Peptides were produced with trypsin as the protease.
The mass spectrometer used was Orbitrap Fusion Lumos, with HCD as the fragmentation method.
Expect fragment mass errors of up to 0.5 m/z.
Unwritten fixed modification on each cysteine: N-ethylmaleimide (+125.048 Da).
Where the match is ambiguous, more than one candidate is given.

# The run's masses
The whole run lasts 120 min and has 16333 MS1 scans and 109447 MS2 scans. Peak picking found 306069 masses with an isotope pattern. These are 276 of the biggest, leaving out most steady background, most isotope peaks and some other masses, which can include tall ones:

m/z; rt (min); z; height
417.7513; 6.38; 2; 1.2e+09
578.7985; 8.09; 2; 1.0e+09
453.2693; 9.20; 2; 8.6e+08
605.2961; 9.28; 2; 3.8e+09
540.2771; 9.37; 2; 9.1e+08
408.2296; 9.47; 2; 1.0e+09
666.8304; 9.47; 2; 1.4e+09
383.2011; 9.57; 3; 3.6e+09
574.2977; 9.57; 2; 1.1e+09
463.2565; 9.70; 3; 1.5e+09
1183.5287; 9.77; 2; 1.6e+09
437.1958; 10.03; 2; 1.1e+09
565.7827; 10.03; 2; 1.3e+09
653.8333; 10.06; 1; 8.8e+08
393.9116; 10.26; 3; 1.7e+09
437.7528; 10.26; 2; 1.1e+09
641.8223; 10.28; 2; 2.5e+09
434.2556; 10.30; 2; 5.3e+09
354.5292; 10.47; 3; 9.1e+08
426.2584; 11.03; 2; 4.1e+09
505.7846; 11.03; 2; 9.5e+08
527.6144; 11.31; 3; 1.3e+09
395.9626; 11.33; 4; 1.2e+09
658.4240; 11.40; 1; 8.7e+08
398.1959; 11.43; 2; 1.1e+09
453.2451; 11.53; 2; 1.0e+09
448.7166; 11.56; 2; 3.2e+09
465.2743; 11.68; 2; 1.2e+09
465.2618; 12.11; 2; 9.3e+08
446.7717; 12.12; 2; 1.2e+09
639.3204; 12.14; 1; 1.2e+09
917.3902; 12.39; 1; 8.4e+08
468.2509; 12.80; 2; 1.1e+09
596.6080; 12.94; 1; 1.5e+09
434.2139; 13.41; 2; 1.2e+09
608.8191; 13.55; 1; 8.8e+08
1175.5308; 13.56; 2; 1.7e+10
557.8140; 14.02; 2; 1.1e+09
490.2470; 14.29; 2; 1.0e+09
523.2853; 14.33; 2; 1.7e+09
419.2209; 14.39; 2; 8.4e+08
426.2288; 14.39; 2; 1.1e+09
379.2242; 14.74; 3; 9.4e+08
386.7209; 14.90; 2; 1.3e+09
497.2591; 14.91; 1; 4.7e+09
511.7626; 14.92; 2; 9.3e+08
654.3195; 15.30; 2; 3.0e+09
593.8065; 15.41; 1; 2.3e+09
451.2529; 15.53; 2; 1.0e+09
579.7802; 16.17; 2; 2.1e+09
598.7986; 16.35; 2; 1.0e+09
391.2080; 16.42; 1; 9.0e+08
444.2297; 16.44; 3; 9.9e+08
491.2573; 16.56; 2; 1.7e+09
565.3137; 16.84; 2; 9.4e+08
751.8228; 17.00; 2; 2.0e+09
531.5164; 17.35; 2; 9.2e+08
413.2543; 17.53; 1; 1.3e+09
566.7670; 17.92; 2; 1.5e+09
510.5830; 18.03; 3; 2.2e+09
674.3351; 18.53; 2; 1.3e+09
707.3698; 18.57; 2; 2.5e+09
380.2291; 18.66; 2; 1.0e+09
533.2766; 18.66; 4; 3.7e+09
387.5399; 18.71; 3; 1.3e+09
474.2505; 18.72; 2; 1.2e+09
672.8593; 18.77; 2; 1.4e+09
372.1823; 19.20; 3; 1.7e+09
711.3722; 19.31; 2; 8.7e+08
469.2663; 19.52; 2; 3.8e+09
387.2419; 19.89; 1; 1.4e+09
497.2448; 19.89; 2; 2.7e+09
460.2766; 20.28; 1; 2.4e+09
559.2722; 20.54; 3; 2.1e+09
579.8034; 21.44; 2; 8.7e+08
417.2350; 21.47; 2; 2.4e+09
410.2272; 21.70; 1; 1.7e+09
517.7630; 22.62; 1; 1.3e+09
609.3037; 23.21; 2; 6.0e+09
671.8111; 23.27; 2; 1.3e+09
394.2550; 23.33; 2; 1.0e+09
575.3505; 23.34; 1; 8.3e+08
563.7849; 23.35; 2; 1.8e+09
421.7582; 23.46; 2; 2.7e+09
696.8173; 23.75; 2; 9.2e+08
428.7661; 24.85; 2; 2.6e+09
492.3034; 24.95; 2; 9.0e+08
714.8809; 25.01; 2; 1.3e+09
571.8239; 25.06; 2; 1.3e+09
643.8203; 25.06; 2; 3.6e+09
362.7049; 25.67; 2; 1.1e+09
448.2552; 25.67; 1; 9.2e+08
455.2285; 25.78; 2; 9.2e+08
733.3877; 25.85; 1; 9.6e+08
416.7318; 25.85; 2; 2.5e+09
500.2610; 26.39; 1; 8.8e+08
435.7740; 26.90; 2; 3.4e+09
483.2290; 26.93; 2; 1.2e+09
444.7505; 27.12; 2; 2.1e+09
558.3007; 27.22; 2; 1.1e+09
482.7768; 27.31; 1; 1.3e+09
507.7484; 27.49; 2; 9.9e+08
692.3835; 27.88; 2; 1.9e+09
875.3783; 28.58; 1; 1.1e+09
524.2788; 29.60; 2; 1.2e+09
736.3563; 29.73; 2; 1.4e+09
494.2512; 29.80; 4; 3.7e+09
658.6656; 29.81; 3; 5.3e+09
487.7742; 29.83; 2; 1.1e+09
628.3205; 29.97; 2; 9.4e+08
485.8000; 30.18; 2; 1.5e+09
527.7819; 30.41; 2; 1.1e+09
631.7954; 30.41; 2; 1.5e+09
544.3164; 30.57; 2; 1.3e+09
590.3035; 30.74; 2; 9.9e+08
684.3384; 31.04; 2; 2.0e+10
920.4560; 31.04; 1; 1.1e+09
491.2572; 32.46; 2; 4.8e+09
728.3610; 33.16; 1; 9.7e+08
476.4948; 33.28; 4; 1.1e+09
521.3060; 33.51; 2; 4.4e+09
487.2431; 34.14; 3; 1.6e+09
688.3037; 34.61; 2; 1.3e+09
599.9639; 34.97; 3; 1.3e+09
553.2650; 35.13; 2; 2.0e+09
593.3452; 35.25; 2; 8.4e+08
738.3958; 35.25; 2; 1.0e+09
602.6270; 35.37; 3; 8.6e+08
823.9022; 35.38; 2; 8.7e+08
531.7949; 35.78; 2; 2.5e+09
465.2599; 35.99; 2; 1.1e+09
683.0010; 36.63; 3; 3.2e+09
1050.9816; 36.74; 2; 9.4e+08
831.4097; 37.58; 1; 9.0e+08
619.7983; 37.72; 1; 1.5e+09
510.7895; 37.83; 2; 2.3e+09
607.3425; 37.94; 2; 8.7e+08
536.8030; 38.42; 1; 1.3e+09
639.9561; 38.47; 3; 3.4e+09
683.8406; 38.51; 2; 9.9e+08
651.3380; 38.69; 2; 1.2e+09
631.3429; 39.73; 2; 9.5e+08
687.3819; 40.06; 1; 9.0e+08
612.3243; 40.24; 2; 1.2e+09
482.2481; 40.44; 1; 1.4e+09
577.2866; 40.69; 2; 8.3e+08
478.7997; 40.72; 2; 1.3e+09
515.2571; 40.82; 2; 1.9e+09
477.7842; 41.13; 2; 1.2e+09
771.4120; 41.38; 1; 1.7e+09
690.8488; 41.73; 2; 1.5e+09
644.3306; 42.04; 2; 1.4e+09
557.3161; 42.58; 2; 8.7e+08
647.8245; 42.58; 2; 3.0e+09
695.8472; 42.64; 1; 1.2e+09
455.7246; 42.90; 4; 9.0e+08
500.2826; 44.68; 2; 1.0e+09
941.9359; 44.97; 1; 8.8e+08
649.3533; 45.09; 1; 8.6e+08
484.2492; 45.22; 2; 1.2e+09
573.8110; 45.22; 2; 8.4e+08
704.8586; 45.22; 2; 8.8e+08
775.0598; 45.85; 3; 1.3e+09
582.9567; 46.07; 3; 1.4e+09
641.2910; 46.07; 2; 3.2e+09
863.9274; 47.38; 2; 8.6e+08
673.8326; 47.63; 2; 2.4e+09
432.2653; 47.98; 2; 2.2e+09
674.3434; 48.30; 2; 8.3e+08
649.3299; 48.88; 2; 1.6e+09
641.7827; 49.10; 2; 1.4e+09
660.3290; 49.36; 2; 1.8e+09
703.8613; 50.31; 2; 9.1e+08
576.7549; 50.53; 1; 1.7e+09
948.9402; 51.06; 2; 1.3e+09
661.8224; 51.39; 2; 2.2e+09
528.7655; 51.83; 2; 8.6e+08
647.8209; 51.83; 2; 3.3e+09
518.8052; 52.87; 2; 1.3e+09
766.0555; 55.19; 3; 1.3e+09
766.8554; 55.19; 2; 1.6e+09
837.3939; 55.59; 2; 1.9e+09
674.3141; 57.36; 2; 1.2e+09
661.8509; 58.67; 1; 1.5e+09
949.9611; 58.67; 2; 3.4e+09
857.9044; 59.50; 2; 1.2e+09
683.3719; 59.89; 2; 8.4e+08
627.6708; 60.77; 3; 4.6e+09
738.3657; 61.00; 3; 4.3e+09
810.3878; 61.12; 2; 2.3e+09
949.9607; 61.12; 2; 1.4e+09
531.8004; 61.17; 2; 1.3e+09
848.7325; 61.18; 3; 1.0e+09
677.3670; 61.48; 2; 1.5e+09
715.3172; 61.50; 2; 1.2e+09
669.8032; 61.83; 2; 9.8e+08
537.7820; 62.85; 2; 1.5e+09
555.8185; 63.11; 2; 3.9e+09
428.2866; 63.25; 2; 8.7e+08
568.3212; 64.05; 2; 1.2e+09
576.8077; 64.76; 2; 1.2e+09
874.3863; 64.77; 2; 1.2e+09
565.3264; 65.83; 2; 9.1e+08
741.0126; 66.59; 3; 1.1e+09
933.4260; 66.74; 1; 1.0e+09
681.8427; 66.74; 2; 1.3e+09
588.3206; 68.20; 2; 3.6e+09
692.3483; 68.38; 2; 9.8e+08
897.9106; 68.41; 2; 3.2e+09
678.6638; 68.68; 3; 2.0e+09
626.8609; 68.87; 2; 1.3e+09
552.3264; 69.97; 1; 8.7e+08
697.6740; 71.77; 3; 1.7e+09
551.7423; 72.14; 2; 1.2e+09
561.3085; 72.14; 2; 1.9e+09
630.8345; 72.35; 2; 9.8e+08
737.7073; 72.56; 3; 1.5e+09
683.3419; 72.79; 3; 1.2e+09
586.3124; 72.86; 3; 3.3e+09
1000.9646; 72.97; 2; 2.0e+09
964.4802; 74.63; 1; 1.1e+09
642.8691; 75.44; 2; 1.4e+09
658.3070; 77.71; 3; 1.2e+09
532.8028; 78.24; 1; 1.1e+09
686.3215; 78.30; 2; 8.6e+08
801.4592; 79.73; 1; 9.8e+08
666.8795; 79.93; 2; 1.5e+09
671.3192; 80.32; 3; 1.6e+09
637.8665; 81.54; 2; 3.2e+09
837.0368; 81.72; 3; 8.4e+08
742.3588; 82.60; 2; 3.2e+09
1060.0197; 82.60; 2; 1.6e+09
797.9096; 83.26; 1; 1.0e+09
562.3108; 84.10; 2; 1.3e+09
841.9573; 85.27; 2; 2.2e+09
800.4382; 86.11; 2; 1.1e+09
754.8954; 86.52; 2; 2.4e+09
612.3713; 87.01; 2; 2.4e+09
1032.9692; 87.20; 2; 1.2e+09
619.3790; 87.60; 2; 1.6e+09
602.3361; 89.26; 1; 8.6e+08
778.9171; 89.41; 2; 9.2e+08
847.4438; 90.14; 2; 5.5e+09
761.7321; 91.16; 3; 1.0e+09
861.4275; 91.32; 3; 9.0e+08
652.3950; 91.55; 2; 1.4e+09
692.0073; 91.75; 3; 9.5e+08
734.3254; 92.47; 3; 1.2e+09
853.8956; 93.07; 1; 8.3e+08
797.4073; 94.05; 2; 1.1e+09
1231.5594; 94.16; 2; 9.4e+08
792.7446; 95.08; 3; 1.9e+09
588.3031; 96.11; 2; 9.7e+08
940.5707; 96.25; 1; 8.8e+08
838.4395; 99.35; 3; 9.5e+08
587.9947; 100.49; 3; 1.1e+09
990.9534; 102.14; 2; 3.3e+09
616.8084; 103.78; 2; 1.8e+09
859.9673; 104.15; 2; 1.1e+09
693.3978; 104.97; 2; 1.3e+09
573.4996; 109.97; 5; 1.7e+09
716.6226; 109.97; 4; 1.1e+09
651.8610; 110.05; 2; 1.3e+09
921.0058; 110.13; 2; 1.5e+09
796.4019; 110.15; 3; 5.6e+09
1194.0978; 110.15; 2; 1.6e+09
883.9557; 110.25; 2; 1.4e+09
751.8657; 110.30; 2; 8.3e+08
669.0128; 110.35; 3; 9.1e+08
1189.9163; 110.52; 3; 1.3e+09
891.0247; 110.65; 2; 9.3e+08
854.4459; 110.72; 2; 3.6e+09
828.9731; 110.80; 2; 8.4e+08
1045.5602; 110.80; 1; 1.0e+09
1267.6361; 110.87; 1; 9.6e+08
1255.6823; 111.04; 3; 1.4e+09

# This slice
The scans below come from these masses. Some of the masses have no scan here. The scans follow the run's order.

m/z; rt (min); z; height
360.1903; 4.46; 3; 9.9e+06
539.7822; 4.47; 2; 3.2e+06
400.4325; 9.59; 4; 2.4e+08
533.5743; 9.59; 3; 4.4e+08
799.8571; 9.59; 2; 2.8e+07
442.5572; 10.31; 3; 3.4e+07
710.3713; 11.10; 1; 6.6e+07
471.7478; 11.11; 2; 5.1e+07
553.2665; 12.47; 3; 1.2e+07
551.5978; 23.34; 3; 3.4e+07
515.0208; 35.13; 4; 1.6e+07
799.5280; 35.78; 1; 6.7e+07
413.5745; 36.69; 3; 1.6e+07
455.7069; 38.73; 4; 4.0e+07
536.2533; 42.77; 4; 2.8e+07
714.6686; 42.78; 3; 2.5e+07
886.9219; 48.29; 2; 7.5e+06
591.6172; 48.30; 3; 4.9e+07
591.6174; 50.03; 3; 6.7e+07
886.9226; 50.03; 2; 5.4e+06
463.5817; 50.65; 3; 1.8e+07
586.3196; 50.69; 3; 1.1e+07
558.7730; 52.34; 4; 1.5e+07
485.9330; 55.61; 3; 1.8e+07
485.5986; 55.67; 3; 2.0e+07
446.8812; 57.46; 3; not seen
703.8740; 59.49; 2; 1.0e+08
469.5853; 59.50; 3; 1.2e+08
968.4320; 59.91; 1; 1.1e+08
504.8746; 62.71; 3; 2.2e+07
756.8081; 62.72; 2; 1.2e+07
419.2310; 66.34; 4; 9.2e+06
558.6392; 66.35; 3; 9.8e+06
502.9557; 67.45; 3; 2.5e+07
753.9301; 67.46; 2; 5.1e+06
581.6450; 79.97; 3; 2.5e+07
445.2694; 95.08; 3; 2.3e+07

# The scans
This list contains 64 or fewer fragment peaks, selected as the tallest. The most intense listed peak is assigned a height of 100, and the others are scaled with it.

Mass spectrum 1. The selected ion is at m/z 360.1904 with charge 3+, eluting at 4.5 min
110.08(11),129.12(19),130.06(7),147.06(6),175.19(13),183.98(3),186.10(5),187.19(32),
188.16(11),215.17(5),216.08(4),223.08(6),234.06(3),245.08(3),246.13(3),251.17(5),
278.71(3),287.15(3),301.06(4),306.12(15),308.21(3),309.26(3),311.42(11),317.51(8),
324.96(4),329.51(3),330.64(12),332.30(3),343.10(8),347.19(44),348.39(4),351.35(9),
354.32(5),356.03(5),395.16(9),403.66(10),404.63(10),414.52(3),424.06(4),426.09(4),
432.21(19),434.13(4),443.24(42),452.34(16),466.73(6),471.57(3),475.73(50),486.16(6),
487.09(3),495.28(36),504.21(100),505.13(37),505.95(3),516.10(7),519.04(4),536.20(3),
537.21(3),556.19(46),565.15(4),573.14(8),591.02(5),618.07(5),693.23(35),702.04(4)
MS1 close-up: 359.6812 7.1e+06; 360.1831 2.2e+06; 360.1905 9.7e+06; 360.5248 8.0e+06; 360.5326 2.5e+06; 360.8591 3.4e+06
Peak annotations: 110.08 (imm(H)); 129.12 (b2); 175.19 (y1); 306.12 (y2); 347.19 (y5++); 403.66 (y6++); 432.21 (y7++); 443.24 (y3); 475.73 (y8++); 504.21 (y9++); 556.19 (y4); 693.23 (y5)
Rank 1: AGSGLHIHMR
Certainty: 99%
Next best: none in contention

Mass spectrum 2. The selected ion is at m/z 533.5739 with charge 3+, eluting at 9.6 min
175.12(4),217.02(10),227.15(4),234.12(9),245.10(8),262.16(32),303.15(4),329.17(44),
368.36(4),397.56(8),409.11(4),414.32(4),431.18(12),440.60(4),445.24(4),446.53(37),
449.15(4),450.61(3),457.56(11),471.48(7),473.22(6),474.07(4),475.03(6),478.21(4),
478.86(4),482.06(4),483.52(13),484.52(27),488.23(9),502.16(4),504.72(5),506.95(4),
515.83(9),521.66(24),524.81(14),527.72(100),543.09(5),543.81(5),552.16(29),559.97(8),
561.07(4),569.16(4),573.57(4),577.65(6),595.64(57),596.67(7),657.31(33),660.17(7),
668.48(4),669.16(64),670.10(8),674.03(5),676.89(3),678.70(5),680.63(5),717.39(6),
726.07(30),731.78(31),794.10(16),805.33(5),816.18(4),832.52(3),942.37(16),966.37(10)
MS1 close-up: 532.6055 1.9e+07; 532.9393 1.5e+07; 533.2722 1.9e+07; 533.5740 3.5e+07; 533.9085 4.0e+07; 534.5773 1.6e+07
Peak annotations: 175.12 (y1); 234.12 (a2); 245.10 (b2-NH3); 262.16 (b2); 303.15 (y3); 329.17 (y6++); 409.11 (b3); 431.18 (y4); 446.53 (y12+++); 478.21 (b4-H2O); 483.52 (y9++); 484.52 (y13+++); 527.72 (precursor-H2O+++); 552.16 (y10++); 595.64 (y11++); 657.31 (y6); 669.16 (y12++); 726.07 (y13++); 805.33 (b7); 942.37 (b8); 966.37 (y9)
Rank 1: FNFSHGDHPEQGAR
Certainty: 99%
Next best: none in contention

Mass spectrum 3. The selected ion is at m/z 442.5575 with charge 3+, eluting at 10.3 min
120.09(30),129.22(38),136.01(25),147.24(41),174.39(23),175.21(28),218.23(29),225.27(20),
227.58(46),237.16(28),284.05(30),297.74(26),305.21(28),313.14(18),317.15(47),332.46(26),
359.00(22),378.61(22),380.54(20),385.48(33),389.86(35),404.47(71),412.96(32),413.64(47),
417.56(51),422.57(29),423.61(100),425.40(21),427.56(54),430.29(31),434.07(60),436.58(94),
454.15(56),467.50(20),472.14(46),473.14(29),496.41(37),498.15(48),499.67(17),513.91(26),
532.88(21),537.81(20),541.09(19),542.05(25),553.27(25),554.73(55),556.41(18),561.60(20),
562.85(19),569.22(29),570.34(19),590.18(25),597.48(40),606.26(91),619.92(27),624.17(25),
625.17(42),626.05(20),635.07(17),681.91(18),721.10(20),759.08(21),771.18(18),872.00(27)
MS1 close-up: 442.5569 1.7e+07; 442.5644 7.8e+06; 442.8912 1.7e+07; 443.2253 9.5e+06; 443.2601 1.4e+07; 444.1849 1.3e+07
Peak annotations: 120.09 (imm(F)); 147.24 (y1); 218.23 (y2); 227.58 (y4++); 313.14 (y6++ or b4-H2O); 317.15 (y3); 380.54 (b8++); 404.47 (y11+++); 423.61 (y12+++); 454.15 (y4); 498.15 (y9++); 554.73 (b11++); 590.18 (b12++); 606.26 (y11++); 624.17 (y6); 635.07 (y12++); 759.08 (b8); 771.18 (y7)
Rank 1: GGSEHSFGIHVAK
Certainty: 99%
Next best: none in contention

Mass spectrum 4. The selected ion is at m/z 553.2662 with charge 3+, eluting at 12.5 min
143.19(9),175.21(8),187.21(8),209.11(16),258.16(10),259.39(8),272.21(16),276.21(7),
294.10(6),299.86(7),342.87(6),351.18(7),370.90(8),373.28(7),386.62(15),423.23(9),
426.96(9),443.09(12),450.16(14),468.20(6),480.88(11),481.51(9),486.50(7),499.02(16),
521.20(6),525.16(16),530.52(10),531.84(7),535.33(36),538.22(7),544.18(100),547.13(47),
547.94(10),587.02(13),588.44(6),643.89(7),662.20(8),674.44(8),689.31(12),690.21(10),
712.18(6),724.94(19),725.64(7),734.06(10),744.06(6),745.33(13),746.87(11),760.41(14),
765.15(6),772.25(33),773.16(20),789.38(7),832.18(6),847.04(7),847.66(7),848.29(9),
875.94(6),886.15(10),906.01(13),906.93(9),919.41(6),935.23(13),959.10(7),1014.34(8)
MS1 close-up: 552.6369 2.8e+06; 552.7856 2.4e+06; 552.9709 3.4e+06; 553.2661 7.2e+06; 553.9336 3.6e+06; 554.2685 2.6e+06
Peak annotations: 175.21 (y1); 209.11 (b2); 258.16 (y7+++); 294.10 (y5++); 386.62 (y7++); 426.96 (y11+++); 443.09 (y8++); 450.16 (y4); 480.88 (b5); 547.13 (precursor-H2O+++); 587.02 (y5); 772.25 (y7); 886.15 (b8); 1014.34 (y9)
Rank 1: HAGNTYEIGQHGFAR
Certainty: 99%
Next best: none in contention

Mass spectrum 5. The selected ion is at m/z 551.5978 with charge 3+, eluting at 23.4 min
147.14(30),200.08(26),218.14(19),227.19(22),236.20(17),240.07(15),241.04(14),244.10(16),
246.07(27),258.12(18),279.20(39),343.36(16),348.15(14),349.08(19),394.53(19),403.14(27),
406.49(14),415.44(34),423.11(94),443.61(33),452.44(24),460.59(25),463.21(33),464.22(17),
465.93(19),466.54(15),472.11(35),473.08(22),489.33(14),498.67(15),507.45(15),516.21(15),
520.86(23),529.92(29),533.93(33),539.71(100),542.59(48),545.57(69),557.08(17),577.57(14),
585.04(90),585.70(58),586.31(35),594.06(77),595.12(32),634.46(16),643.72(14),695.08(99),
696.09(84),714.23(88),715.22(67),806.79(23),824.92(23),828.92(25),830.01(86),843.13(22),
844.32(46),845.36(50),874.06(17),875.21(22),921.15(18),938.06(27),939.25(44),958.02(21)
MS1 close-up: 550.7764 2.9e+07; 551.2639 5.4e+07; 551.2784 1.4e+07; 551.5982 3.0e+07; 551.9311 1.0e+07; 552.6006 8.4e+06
Peak annotations: 147.14 (y1); 200.08 (y2-H2O); 218.14 (y2); 348.15 (y6++); 349.08 (y3); 415.44 (b7++); 463.21 (y4); 472.11 (b4); 520.86 (b9-H2O++); 529.92 (b9++); 533.93 (y9++); 585.04 (b5); 594.06 (y5); 634.46 (y11++); 695.08 (y6); 714.23 (b6)
Rank 1: VRESLEDQTMNMAK selected as M+1
Certainty: 99%
Next best: none in contention

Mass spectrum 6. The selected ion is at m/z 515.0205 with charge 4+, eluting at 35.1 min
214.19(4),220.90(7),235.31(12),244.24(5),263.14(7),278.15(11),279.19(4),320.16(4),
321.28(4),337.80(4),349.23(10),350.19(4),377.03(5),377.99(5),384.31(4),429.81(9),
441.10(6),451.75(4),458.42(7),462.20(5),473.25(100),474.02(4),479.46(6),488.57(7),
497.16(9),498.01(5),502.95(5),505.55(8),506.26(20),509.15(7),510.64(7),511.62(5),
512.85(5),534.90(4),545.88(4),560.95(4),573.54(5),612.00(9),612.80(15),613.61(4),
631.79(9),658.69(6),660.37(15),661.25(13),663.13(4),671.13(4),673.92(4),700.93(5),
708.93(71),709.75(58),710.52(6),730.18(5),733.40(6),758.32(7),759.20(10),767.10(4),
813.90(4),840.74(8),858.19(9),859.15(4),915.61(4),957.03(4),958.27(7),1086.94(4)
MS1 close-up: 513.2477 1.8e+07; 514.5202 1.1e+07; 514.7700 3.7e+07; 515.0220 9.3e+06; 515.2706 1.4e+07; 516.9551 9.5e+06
Peak annotations: 278.15 (b3); 349.23 (a4); 377.03 (b4); 473.25 (y12+++); 506.26 (y13+++); 612.00 (y10++); 660.37 (y11++); 708.93 (y12++)
Rank 1: YGGVYVPPHQAVIHQYAR selected as M+2
Certainty: 99%
Next best: none in contention

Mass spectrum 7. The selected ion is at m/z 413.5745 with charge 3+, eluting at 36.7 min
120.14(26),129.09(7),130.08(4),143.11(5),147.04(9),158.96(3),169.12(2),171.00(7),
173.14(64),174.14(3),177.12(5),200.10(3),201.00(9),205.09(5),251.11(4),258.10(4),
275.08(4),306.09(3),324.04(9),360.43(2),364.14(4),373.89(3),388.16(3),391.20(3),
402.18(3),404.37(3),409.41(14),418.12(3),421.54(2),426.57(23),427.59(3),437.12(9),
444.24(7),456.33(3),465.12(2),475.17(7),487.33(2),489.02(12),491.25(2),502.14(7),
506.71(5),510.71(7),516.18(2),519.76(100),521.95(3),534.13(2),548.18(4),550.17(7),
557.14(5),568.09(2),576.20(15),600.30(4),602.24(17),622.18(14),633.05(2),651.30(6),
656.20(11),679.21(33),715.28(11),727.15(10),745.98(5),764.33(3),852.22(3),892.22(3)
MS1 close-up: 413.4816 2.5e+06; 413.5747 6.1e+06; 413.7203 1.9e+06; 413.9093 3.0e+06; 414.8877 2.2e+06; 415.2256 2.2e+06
Peak annotations: 147.04 (y1); 173.14 (a2); 201.00 (b2); 275.08 (y2); 388.16 (y3); 426.57 (y7++ or b8++); 489.02 (y4); 491.25 (y8++); 519.76 (y9++); 576.20 (y10++); 602.24 (y5); 715.28 (y6)
Rank 1: SLGEHILTLQK
Certainty: 99%
Next best: none in contention

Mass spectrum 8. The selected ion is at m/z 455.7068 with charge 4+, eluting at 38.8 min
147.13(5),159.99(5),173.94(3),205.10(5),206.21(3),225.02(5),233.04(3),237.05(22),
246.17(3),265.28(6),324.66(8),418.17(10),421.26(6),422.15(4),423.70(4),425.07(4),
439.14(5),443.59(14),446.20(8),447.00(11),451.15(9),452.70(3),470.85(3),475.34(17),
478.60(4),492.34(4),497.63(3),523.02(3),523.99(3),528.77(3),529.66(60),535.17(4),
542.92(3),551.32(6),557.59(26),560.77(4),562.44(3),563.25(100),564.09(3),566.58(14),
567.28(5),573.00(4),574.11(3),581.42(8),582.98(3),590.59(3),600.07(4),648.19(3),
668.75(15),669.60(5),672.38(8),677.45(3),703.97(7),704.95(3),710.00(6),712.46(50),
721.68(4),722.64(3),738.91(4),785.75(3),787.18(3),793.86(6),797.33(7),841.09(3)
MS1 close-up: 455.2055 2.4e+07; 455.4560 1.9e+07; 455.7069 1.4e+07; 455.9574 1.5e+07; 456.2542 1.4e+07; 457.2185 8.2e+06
Peak annotations: 147.13 (y1); 205.10 (a2); 233.04 (b2); 246.17 (y2); 446.20 (y10+++); 451.15 (precursor-H2O++++); 475.34 (y11+++); 529.66 (y12+++); 563.25 (y13+++); 668.75 (y10++)
Rank 1: MTYSHEVEHMCVVK selected as M+2
Certainty: 99%
Next best: none in contention

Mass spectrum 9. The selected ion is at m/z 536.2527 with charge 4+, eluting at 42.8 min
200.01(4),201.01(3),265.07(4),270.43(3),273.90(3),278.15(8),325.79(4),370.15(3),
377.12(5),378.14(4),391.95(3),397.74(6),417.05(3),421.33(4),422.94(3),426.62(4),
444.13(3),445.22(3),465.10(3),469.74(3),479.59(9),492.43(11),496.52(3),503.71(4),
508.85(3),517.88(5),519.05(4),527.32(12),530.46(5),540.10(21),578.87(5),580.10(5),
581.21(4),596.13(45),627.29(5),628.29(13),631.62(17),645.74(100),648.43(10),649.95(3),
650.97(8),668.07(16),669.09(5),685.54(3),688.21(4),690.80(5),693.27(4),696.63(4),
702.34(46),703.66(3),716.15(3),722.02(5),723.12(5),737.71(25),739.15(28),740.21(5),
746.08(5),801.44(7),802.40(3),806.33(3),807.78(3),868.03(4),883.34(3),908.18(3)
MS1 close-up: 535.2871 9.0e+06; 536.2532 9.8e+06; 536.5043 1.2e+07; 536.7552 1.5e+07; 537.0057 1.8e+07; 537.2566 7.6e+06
Peak annotations: 200.01 (b2); 278.15 (y2); 492.43 (b14+++); 540.10 (y4); 596.13 (b11++); 645.74 (b12++); 648.43 (y17+++); 668.07 (y5); 669.09 (y5 isotope); 702.34 (b13++); 737.71 (b14++); 739.15 (y6); 740.21 (y6 isotope)
Rank 1: AQAHEESDHADVLAQYVMK
Certainty: 99%
Next best: none in contention

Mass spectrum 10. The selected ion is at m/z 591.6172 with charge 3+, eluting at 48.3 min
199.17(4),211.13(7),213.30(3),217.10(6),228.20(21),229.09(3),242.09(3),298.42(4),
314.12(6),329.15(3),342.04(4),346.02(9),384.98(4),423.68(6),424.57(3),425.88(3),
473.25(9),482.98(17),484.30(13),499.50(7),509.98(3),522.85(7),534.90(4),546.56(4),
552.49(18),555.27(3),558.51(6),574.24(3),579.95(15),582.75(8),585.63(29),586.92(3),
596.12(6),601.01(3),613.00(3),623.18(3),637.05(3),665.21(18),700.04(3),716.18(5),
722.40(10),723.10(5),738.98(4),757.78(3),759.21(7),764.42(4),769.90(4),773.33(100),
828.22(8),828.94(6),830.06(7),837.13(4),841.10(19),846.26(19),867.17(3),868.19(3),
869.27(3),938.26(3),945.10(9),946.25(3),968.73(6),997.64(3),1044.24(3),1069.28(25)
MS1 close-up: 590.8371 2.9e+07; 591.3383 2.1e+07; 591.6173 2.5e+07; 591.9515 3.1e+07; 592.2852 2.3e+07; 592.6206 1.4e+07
Peak annotations: 346.02 (y4); 423.68 (y8++); 473.25 (y9++); 482.98 (y5 or b5-H2O); 585.63 (precursor-H2O+++); 596.12 (y6); 665.21 (y12++); 759.21 (y7); 773.33 (y14++); 846.26 (y8)
Rank 1: VQTDGCVVSYIHGGGR
Certainty: 99%
Next best: none in contention

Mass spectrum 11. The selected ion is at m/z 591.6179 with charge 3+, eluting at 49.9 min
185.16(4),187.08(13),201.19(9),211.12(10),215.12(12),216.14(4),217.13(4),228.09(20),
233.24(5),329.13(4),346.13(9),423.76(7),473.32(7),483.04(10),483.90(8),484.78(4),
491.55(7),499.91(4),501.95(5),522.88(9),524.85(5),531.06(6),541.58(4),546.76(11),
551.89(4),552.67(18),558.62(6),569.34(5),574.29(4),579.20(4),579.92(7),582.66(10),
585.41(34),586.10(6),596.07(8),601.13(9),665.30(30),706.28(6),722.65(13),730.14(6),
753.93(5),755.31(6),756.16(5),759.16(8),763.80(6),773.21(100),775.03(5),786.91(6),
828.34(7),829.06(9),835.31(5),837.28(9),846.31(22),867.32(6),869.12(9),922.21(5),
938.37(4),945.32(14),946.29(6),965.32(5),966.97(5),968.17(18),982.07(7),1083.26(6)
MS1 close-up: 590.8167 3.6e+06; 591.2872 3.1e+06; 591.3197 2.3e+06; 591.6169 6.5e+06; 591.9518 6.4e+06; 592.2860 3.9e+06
Same precursor as scan 10, but 2 min later. Shared peaks include scan 10's y4, y6, y7, y8, y8++, y9++, y12++ and y14++.
Peak annotations: 228.09 (b2); 346.13 (y4); 423.76 (y8++); 473.32 (y9++); 483.04 (y5); 522.88 (y10++); 579.20 (y6-NH3); 585.41 (precursor-H2O+++); 596.07 (y6); 665.30 (y12++); 722.65 (y13++); 759.16 (y7); 773.21 (y14++); 837.28 (y15++); 846.31 (y8); 945.32 (y9); 946.29 (y9 isotope)
Rank 1: VQTDGCVVSYIHGGGR
Certainty: 99%
Next best: none in contention

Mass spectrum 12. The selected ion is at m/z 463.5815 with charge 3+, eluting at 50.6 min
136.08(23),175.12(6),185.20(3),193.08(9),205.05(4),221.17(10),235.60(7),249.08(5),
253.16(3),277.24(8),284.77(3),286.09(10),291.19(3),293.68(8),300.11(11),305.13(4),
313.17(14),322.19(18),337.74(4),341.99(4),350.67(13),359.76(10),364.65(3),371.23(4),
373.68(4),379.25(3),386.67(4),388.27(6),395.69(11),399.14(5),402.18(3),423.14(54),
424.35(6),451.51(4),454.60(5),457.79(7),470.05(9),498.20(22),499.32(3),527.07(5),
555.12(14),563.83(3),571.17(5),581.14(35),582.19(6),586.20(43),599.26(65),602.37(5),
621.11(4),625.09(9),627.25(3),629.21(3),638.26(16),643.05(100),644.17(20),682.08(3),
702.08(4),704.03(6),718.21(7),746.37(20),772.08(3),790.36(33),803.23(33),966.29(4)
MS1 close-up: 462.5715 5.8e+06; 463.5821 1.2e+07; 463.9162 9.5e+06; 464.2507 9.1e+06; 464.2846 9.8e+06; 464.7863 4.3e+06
Peak annotations: 136.08 (imm(Y)); 175.12 (y1); 253.16 (b2-NH3); 300.11 (b5++); 313.17 (y5-H2O++); 322.19 (y2 or y5++); 371.23 (a3); 373.68 (b6++); 395.69 (y6++); 399.14 (b3); 402.18 (b7++); 423.14 (y3); 498.20 (b4); 499.32 (b4 isotope); 586.20 (y4); 599.26 (b5); 638.26 (y10++); 643.05 (y5); 644.17 (y5 isotope); 746.37 (b6); 790.36 (y6); 803.23 (b7)
Rank 1: LREVTFGYTFR
Certainty: 99%
Next best: none in contention

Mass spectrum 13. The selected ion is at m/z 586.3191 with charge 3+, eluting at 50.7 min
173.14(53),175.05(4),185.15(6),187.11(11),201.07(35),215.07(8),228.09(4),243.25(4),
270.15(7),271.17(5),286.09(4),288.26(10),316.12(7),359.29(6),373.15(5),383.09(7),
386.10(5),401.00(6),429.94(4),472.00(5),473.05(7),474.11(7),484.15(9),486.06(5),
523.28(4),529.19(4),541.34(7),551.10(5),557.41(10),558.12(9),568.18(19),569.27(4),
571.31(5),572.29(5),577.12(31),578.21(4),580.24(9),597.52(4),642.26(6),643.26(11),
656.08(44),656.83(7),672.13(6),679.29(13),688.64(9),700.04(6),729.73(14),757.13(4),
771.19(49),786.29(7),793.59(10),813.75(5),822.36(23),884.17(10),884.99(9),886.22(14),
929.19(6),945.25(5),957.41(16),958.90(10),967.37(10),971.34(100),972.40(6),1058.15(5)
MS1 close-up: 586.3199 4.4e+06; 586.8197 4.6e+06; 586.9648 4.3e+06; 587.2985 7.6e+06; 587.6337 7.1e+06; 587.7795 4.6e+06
Peak annotations: 175.05 (y1); 187.11 (b2); 551.10 (y11++); 558.12 (b11++); 571.31 (y5); 580.24 (precursor-H2O+++); 642.26 (y6); 643.26 (b13++); 656.08 (b6); 771.19 (y7)
Rank 1: GEKELVASATEAVPISR
Certainty: 60%
Next best: something unlisted (40%)

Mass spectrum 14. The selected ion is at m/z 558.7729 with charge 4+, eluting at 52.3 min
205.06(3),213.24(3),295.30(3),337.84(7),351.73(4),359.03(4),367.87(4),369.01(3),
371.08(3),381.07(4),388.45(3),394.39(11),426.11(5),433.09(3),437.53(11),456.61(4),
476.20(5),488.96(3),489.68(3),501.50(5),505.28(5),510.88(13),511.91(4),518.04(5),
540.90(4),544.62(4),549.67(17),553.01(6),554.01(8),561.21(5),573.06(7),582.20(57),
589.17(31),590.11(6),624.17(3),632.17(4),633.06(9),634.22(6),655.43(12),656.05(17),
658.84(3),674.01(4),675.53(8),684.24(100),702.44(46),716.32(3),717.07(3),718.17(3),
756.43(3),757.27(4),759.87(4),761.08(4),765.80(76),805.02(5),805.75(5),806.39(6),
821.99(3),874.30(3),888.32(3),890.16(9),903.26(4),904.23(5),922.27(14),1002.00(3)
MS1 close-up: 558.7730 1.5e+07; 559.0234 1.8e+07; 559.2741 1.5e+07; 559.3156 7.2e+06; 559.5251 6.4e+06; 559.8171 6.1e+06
Peak annotations: 426.11 (b4); 437.53 (y11+++); 510.88 (y13+++); 554.01 (y9++); 582.20 (y10++); 589.17 (b5); 590.11 (b5 isotope); 624.17 (y5); 656.05 (y11++); 684.24 (y12++); 702.44 (b6); 765.80 (y13++); 922.27 (b8)
Rank 1: LPSQYIYGFGETDHSSFRK
Certainty: 99%
Next best: none in contention

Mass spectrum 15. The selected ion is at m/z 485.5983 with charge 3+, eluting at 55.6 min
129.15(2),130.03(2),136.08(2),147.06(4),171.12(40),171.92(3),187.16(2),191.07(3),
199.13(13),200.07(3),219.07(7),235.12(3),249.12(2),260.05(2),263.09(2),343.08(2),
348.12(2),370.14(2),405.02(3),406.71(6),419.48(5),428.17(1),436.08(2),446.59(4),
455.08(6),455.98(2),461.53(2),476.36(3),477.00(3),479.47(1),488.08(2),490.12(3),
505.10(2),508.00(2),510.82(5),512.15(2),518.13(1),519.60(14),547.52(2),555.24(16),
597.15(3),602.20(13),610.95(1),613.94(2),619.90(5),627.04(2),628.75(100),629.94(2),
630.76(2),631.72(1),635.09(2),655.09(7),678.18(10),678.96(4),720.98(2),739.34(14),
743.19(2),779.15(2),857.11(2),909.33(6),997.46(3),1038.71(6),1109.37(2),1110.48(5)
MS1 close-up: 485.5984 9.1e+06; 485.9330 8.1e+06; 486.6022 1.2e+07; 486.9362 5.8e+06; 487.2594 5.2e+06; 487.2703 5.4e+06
Peak annotations: 129.15 (y1-H2O); 147.06 (y1); 171.12 (a2); 199.13 (b2); 519.60 (y9++); 555.24 (y10++); 602.20 (y5); 628.75 (y11++); 655.09 (b12++); 678.18 (y12++); 739.34 (y6); 909.33 (y8)
Rank 1: VVFAEGIHPNMLK
Certainty: 99%
Next best: none in contention

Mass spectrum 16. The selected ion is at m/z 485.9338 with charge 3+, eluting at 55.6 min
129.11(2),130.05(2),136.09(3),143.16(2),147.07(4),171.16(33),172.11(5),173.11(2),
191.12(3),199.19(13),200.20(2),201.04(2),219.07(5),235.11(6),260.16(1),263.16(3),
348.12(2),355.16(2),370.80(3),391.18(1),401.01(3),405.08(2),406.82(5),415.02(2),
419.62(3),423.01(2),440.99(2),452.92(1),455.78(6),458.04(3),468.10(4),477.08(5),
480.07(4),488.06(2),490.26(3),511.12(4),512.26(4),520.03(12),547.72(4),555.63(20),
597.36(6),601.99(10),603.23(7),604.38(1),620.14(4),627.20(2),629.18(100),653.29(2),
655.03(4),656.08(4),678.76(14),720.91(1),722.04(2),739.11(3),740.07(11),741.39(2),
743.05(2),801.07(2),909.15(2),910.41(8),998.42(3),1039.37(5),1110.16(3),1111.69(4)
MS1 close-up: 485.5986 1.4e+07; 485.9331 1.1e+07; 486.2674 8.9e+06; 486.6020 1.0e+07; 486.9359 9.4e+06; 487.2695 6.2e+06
Compared with scan 15, this peptide measures about 1.01 Da heavier. The peaks in common include scan 15's b2, y1, y9++, y10++ and y11++.
Peak annotations: 147.07 (y1); 171.16 (a2); 199.19 (b2); 455.78 (y8++); 520.03 (y9++); 555.63 (y10++); 629.18 (y11++); 678.76 (y12++); 910.41 (y8); 1039.37 (y9)
Rank 1: VVFAEGIHPN(deam)MLK
Certainty: 80%
Next best: VVFAEGIHPNMLK selected as M+1 (10%)

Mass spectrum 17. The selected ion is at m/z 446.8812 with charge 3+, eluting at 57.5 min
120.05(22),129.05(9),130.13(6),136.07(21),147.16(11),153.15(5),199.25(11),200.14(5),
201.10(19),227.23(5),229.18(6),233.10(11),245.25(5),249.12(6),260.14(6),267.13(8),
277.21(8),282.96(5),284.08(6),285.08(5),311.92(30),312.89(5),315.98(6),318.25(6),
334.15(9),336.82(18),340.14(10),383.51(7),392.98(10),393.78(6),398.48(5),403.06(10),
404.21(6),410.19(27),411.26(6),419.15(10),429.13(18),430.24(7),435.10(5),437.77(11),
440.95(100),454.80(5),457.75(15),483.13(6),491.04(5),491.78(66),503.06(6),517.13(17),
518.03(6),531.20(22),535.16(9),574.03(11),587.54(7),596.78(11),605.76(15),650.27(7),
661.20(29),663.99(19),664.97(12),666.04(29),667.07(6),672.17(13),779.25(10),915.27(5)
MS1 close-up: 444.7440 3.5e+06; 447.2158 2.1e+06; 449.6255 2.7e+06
Peak annotations: 120.05 (imm(F)); 129.05 (y1-H2O); 136.07 (imm(Y)); 147.16 (y1); 260.14 (y2); 334.15 (b4++); 336.82 (y5++); 340.14 (b2-NH3); 403.06 (b5++); 410.19 (y6++); 440.95 (precursor-H2O+++); 457.75 (b6-H2O++); 491.78 (y7++); 503.06 (b3-NH3); 531.20 (b7-H2O++); 535.16 (y4); 596.78 (b8++); 605.76 (y8++)
Rank 1: QCYFHQFLK
Certainty: 99%
Next best: none in contention

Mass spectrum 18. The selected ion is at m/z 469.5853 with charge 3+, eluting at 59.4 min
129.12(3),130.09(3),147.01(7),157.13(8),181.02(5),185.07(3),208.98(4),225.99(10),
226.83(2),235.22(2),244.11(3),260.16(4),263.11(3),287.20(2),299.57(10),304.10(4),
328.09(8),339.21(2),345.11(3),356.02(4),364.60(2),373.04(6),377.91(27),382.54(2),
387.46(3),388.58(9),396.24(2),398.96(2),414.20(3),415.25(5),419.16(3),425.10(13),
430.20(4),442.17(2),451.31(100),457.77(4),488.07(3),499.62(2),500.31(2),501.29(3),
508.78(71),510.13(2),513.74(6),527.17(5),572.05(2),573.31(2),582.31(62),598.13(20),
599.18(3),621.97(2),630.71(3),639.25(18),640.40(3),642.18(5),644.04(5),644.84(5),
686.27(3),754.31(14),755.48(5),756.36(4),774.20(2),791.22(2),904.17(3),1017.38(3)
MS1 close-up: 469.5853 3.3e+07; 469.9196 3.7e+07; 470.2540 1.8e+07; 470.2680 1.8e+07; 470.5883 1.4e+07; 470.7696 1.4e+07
Peak annotations: 147.01 (y1); 225.99 (b2-H2O); 244.11 (b2); 260.16 (y2); 299.57 (y6++); 377.91 (y7++); 388.58 (y10+++); 430.20 (y4); 451.31 (y8++); 488.07 (b4-H2O); 501.29 (y5); 508.78 (y9++); 582.31 (y10++); 598.13 (y6); 599.18 (y6 isotope); 639.25 (y11++); 754.31 (y7); 755.48 (y7 isotope)
Rank 1: ENFDFRPAGIIK
Certainty: 99%
Next best: none in contention

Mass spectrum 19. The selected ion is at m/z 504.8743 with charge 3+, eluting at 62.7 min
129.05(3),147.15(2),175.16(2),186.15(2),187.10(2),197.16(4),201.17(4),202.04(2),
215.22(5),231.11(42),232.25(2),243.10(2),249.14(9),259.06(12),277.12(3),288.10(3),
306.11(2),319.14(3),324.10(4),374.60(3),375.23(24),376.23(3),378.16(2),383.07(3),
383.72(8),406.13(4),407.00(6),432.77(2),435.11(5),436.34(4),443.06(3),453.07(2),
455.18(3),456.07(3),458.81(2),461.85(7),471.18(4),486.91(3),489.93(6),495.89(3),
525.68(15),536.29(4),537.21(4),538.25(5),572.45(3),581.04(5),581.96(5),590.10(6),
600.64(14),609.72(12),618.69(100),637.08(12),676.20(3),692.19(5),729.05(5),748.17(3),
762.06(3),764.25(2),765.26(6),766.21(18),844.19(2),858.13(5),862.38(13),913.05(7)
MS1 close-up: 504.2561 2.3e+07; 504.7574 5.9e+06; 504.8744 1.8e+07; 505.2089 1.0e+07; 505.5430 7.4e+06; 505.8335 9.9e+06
Peak annotations: 249.14 (a2); 259.06 (b2-H2O); 277.12 (b2); 306.11 (a3); 375.23 (y2 or y5-NH3++); 383.72 (y5++); 489.93 (y3); 525.68 (y7++); 590.10 (y8++); 609.72 (y9-H2O++); 618.69 (y9++); 637.08 (y4); 692.19 (y10++); 766.21 (y5)
Rank 1: EFGEHFEFDCK
Certainty: 99%
Next best: none in contention

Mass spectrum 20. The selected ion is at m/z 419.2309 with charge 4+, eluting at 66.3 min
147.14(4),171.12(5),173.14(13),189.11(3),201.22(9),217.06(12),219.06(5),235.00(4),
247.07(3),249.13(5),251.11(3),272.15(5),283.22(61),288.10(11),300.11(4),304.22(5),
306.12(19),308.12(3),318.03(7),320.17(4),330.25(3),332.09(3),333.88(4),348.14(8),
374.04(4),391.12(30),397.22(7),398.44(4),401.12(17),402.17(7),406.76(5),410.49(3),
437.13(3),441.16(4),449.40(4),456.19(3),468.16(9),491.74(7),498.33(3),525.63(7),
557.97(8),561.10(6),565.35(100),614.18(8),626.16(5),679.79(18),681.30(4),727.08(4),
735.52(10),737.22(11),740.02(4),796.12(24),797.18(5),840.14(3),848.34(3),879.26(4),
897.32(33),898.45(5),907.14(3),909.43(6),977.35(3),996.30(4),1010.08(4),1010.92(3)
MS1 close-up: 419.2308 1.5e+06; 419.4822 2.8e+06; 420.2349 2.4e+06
Peak annotations: 147.14 (y1); 173.14 (a2); 201.22 (b2); 283.22 (y5++); 288.10 (a3); 397.22 (y3); 468.16 (y4); 557.97 (y10++); 565.35 (y5); 614.18 (y11++); 679.79 (y12++); 735.52 (y7); 737.22 (y13++)
Rank 1: VTDMLHEIGIPAHIK
Certainty: 99%
Next best: none in contention

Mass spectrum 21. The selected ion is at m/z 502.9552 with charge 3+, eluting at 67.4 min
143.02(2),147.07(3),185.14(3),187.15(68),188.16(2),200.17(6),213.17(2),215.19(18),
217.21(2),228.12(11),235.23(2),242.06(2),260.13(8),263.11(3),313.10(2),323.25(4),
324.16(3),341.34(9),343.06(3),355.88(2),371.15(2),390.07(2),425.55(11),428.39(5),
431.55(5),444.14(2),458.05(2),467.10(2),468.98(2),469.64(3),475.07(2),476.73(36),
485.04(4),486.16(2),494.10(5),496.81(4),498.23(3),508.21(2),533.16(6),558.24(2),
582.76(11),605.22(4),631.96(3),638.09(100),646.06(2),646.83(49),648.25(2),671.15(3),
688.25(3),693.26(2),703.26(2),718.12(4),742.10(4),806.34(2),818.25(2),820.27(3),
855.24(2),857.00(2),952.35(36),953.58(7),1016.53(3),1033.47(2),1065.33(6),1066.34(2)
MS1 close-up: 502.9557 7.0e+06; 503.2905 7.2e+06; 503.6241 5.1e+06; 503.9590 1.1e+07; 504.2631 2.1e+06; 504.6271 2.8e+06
Peak annotations: 147.07 (y1); 187.15 (a2); 215.19 (b2); 242.06 (y2-H2O); 260.13 (y2); 343.06 (b3); 425.55 (y11-H2O+++); 428.39 (y7++); 476.73 (y8++); 533.16 (y9++); 582.76 (y10++); 605.22 (y5); 646.83 (y11++); 703.26 (y12++); 952.35 (y8)
Rank 1: TIQVIPHITDEIK
Certainty: 99%
Next best: none in contention

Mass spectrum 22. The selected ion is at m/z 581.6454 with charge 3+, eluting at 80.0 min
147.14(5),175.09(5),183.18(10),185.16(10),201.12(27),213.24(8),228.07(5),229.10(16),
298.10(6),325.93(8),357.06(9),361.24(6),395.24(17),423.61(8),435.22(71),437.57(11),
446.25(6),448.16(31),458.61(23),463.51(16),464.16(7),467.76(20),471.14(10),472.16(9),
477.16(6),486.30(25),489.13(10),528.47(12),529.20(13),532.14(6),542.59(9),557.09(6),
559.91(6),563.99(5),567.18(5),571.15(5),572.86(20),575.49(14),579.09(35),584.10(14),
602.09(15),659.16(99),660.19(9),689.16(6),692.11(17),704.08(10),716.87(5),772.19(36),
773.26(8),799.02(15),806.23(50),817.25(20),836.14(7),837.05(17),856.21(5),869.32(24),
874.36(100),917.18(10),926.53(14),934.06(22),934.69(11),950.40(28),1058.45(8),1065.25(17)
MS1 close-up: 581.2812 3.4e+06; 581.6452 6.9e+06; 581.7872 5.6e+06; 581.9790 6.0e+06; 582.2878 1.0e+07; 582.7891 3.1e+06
Peak annotations: 147.14 (y1); 228.07 (y2-H2O); 435.22 (y8++); 437.57 (b9++); 463.51 (y9++); 471.14 (y4-H2O); 477.16 (b10-H2O++); 486.30 (b10++); 489.13 (y4); 532.14 (a5); 542.59 (b11++); 559.91 (b5); 563.99 (y11++); 571.15 (b12++); 575.49 (precursor-H2O+++); 602.09 (y5); 659.16 (y6); 660.19 (y6 isotope); 692.11 (b14++); 704.08 (b7); 772.19 (y7); 773.26 (y7 isotope); 799.02 (b16++); 817.25 (b8); 856.21 (b9-H2O); 869.32 (y8); 874.36 (b9); 926.53 (y9)
Rank 1: FGAHFGSLGPIGLENVK
Certainty: 99%
Next best: none in contention

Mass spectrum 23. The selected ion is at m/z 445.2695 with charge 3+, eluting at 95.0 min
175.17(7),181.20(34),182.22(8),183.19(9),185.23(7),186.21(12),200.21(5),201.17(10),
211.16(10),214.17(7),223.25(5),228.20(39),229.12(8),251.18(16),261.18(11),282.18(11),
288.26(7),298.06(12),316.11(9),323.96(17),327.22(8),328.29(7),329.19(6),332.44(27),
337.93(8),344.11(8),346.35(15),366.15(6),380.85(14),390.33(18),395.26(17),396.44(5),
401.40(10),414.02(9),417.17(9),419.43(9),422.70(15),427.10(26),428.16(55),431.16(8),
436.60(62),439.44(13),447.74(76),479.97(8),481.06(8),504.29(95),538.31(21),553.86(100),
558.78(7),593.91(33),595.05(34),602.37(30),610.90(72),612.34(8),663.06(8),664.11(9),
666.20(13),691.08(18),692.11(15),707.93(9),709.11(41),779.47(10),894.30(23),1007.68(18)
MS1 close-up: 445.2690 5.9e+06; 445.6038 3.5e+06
Peak annotations: 175.17 (y1); 200.21 (a2); 201.17 (y3++); 211.16 (b2-NH3); 228.20 (b2); 288.26 (y2); 327.22 (b3); 390.33 (y6++); 401.40 (y3); 447.74 (y7++); 504.29 (y8++); 538.31 (y4); 553.86 (y9++); 610.90 (y10++); 779.47 (y6); 1007.68 (y8)
Rank 1: LNVLDLQHLIR
Certainty: 99%
Next best: none in contention

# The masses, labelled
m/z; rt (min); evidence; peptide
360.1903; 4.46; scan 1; AGSGLHIHMR
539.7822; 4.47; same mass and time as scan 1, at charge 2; AGSGLHIHMR
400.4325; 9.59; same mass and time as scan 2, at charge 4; FNFSHGDHPEQGAR
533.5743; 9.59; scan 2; FNFSHGDHPEQGAR
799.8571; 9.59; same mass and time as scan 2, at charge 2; FNFSHGDHPEQGAR
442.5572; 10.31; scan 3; GGSEHSFGIHVAK
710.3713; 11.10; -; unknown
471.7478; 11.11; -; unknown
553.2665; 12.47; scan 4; HAGNTYEIGQHGFAR
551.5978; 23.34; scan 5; VRESLEDQTMNMAK selected as M+1
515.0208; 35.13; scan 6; YGGVYVPPHQAVIHQYAR selected as M+2
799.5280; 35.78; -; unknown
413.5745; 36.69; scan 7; SLGEHILTLQK
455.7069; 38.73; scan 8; MTYSHEVEHMCVVK selected as M+2
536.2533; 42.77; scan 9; AQAHEESDHADVLAQYVMK
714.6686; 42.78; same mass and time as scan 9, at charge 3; AQAHEESDHADVLAQYVMK
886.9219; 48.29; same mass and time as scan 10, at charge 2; VQTDGCVVSYIHGGGR
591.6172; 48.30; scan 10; VQTDGCVVSYIHGGGR
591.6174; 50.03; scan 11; VQTDGCVVSYIHGGGR
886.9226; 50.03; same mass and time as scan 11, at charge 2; VQTDGCVVSYIHGGGR
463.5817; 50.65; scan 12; LREVTFGYTFR
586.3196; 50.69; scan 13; GEKELVASATEAVPISR (uncertain)
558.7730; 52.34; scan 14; LPSQYIYGFGETDHSSFRK
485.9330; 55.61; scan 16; VVFAEGIHPN(deam)MLK (uncertain)
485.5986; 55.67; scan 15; VVFAEGIHPNMLK
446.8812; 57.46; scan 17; QCYFHQFLK
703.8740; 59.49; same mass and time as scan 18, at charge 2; ENFDFRPAGIIK
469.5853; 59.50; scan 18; ENFDFRPAGIIK
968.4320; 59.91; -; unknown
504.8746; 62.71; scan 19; EFGEHFEFDCK
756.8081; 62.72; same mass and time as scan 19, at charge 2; EFGEHFEFDCK
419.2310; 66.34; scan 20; VTDMLHEIGIPAHIK
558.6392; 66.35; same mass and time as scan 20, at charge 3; VTDMLHEIGIPAHIK
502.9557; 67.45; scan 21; TIQVIPHITDEIK
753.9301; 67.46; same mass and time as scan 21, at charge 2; TIQVIPHITDEIK
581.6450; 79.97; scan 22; FGAHFGSLGPIGLENVK
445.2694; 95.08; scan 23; LNVLDLQHLIR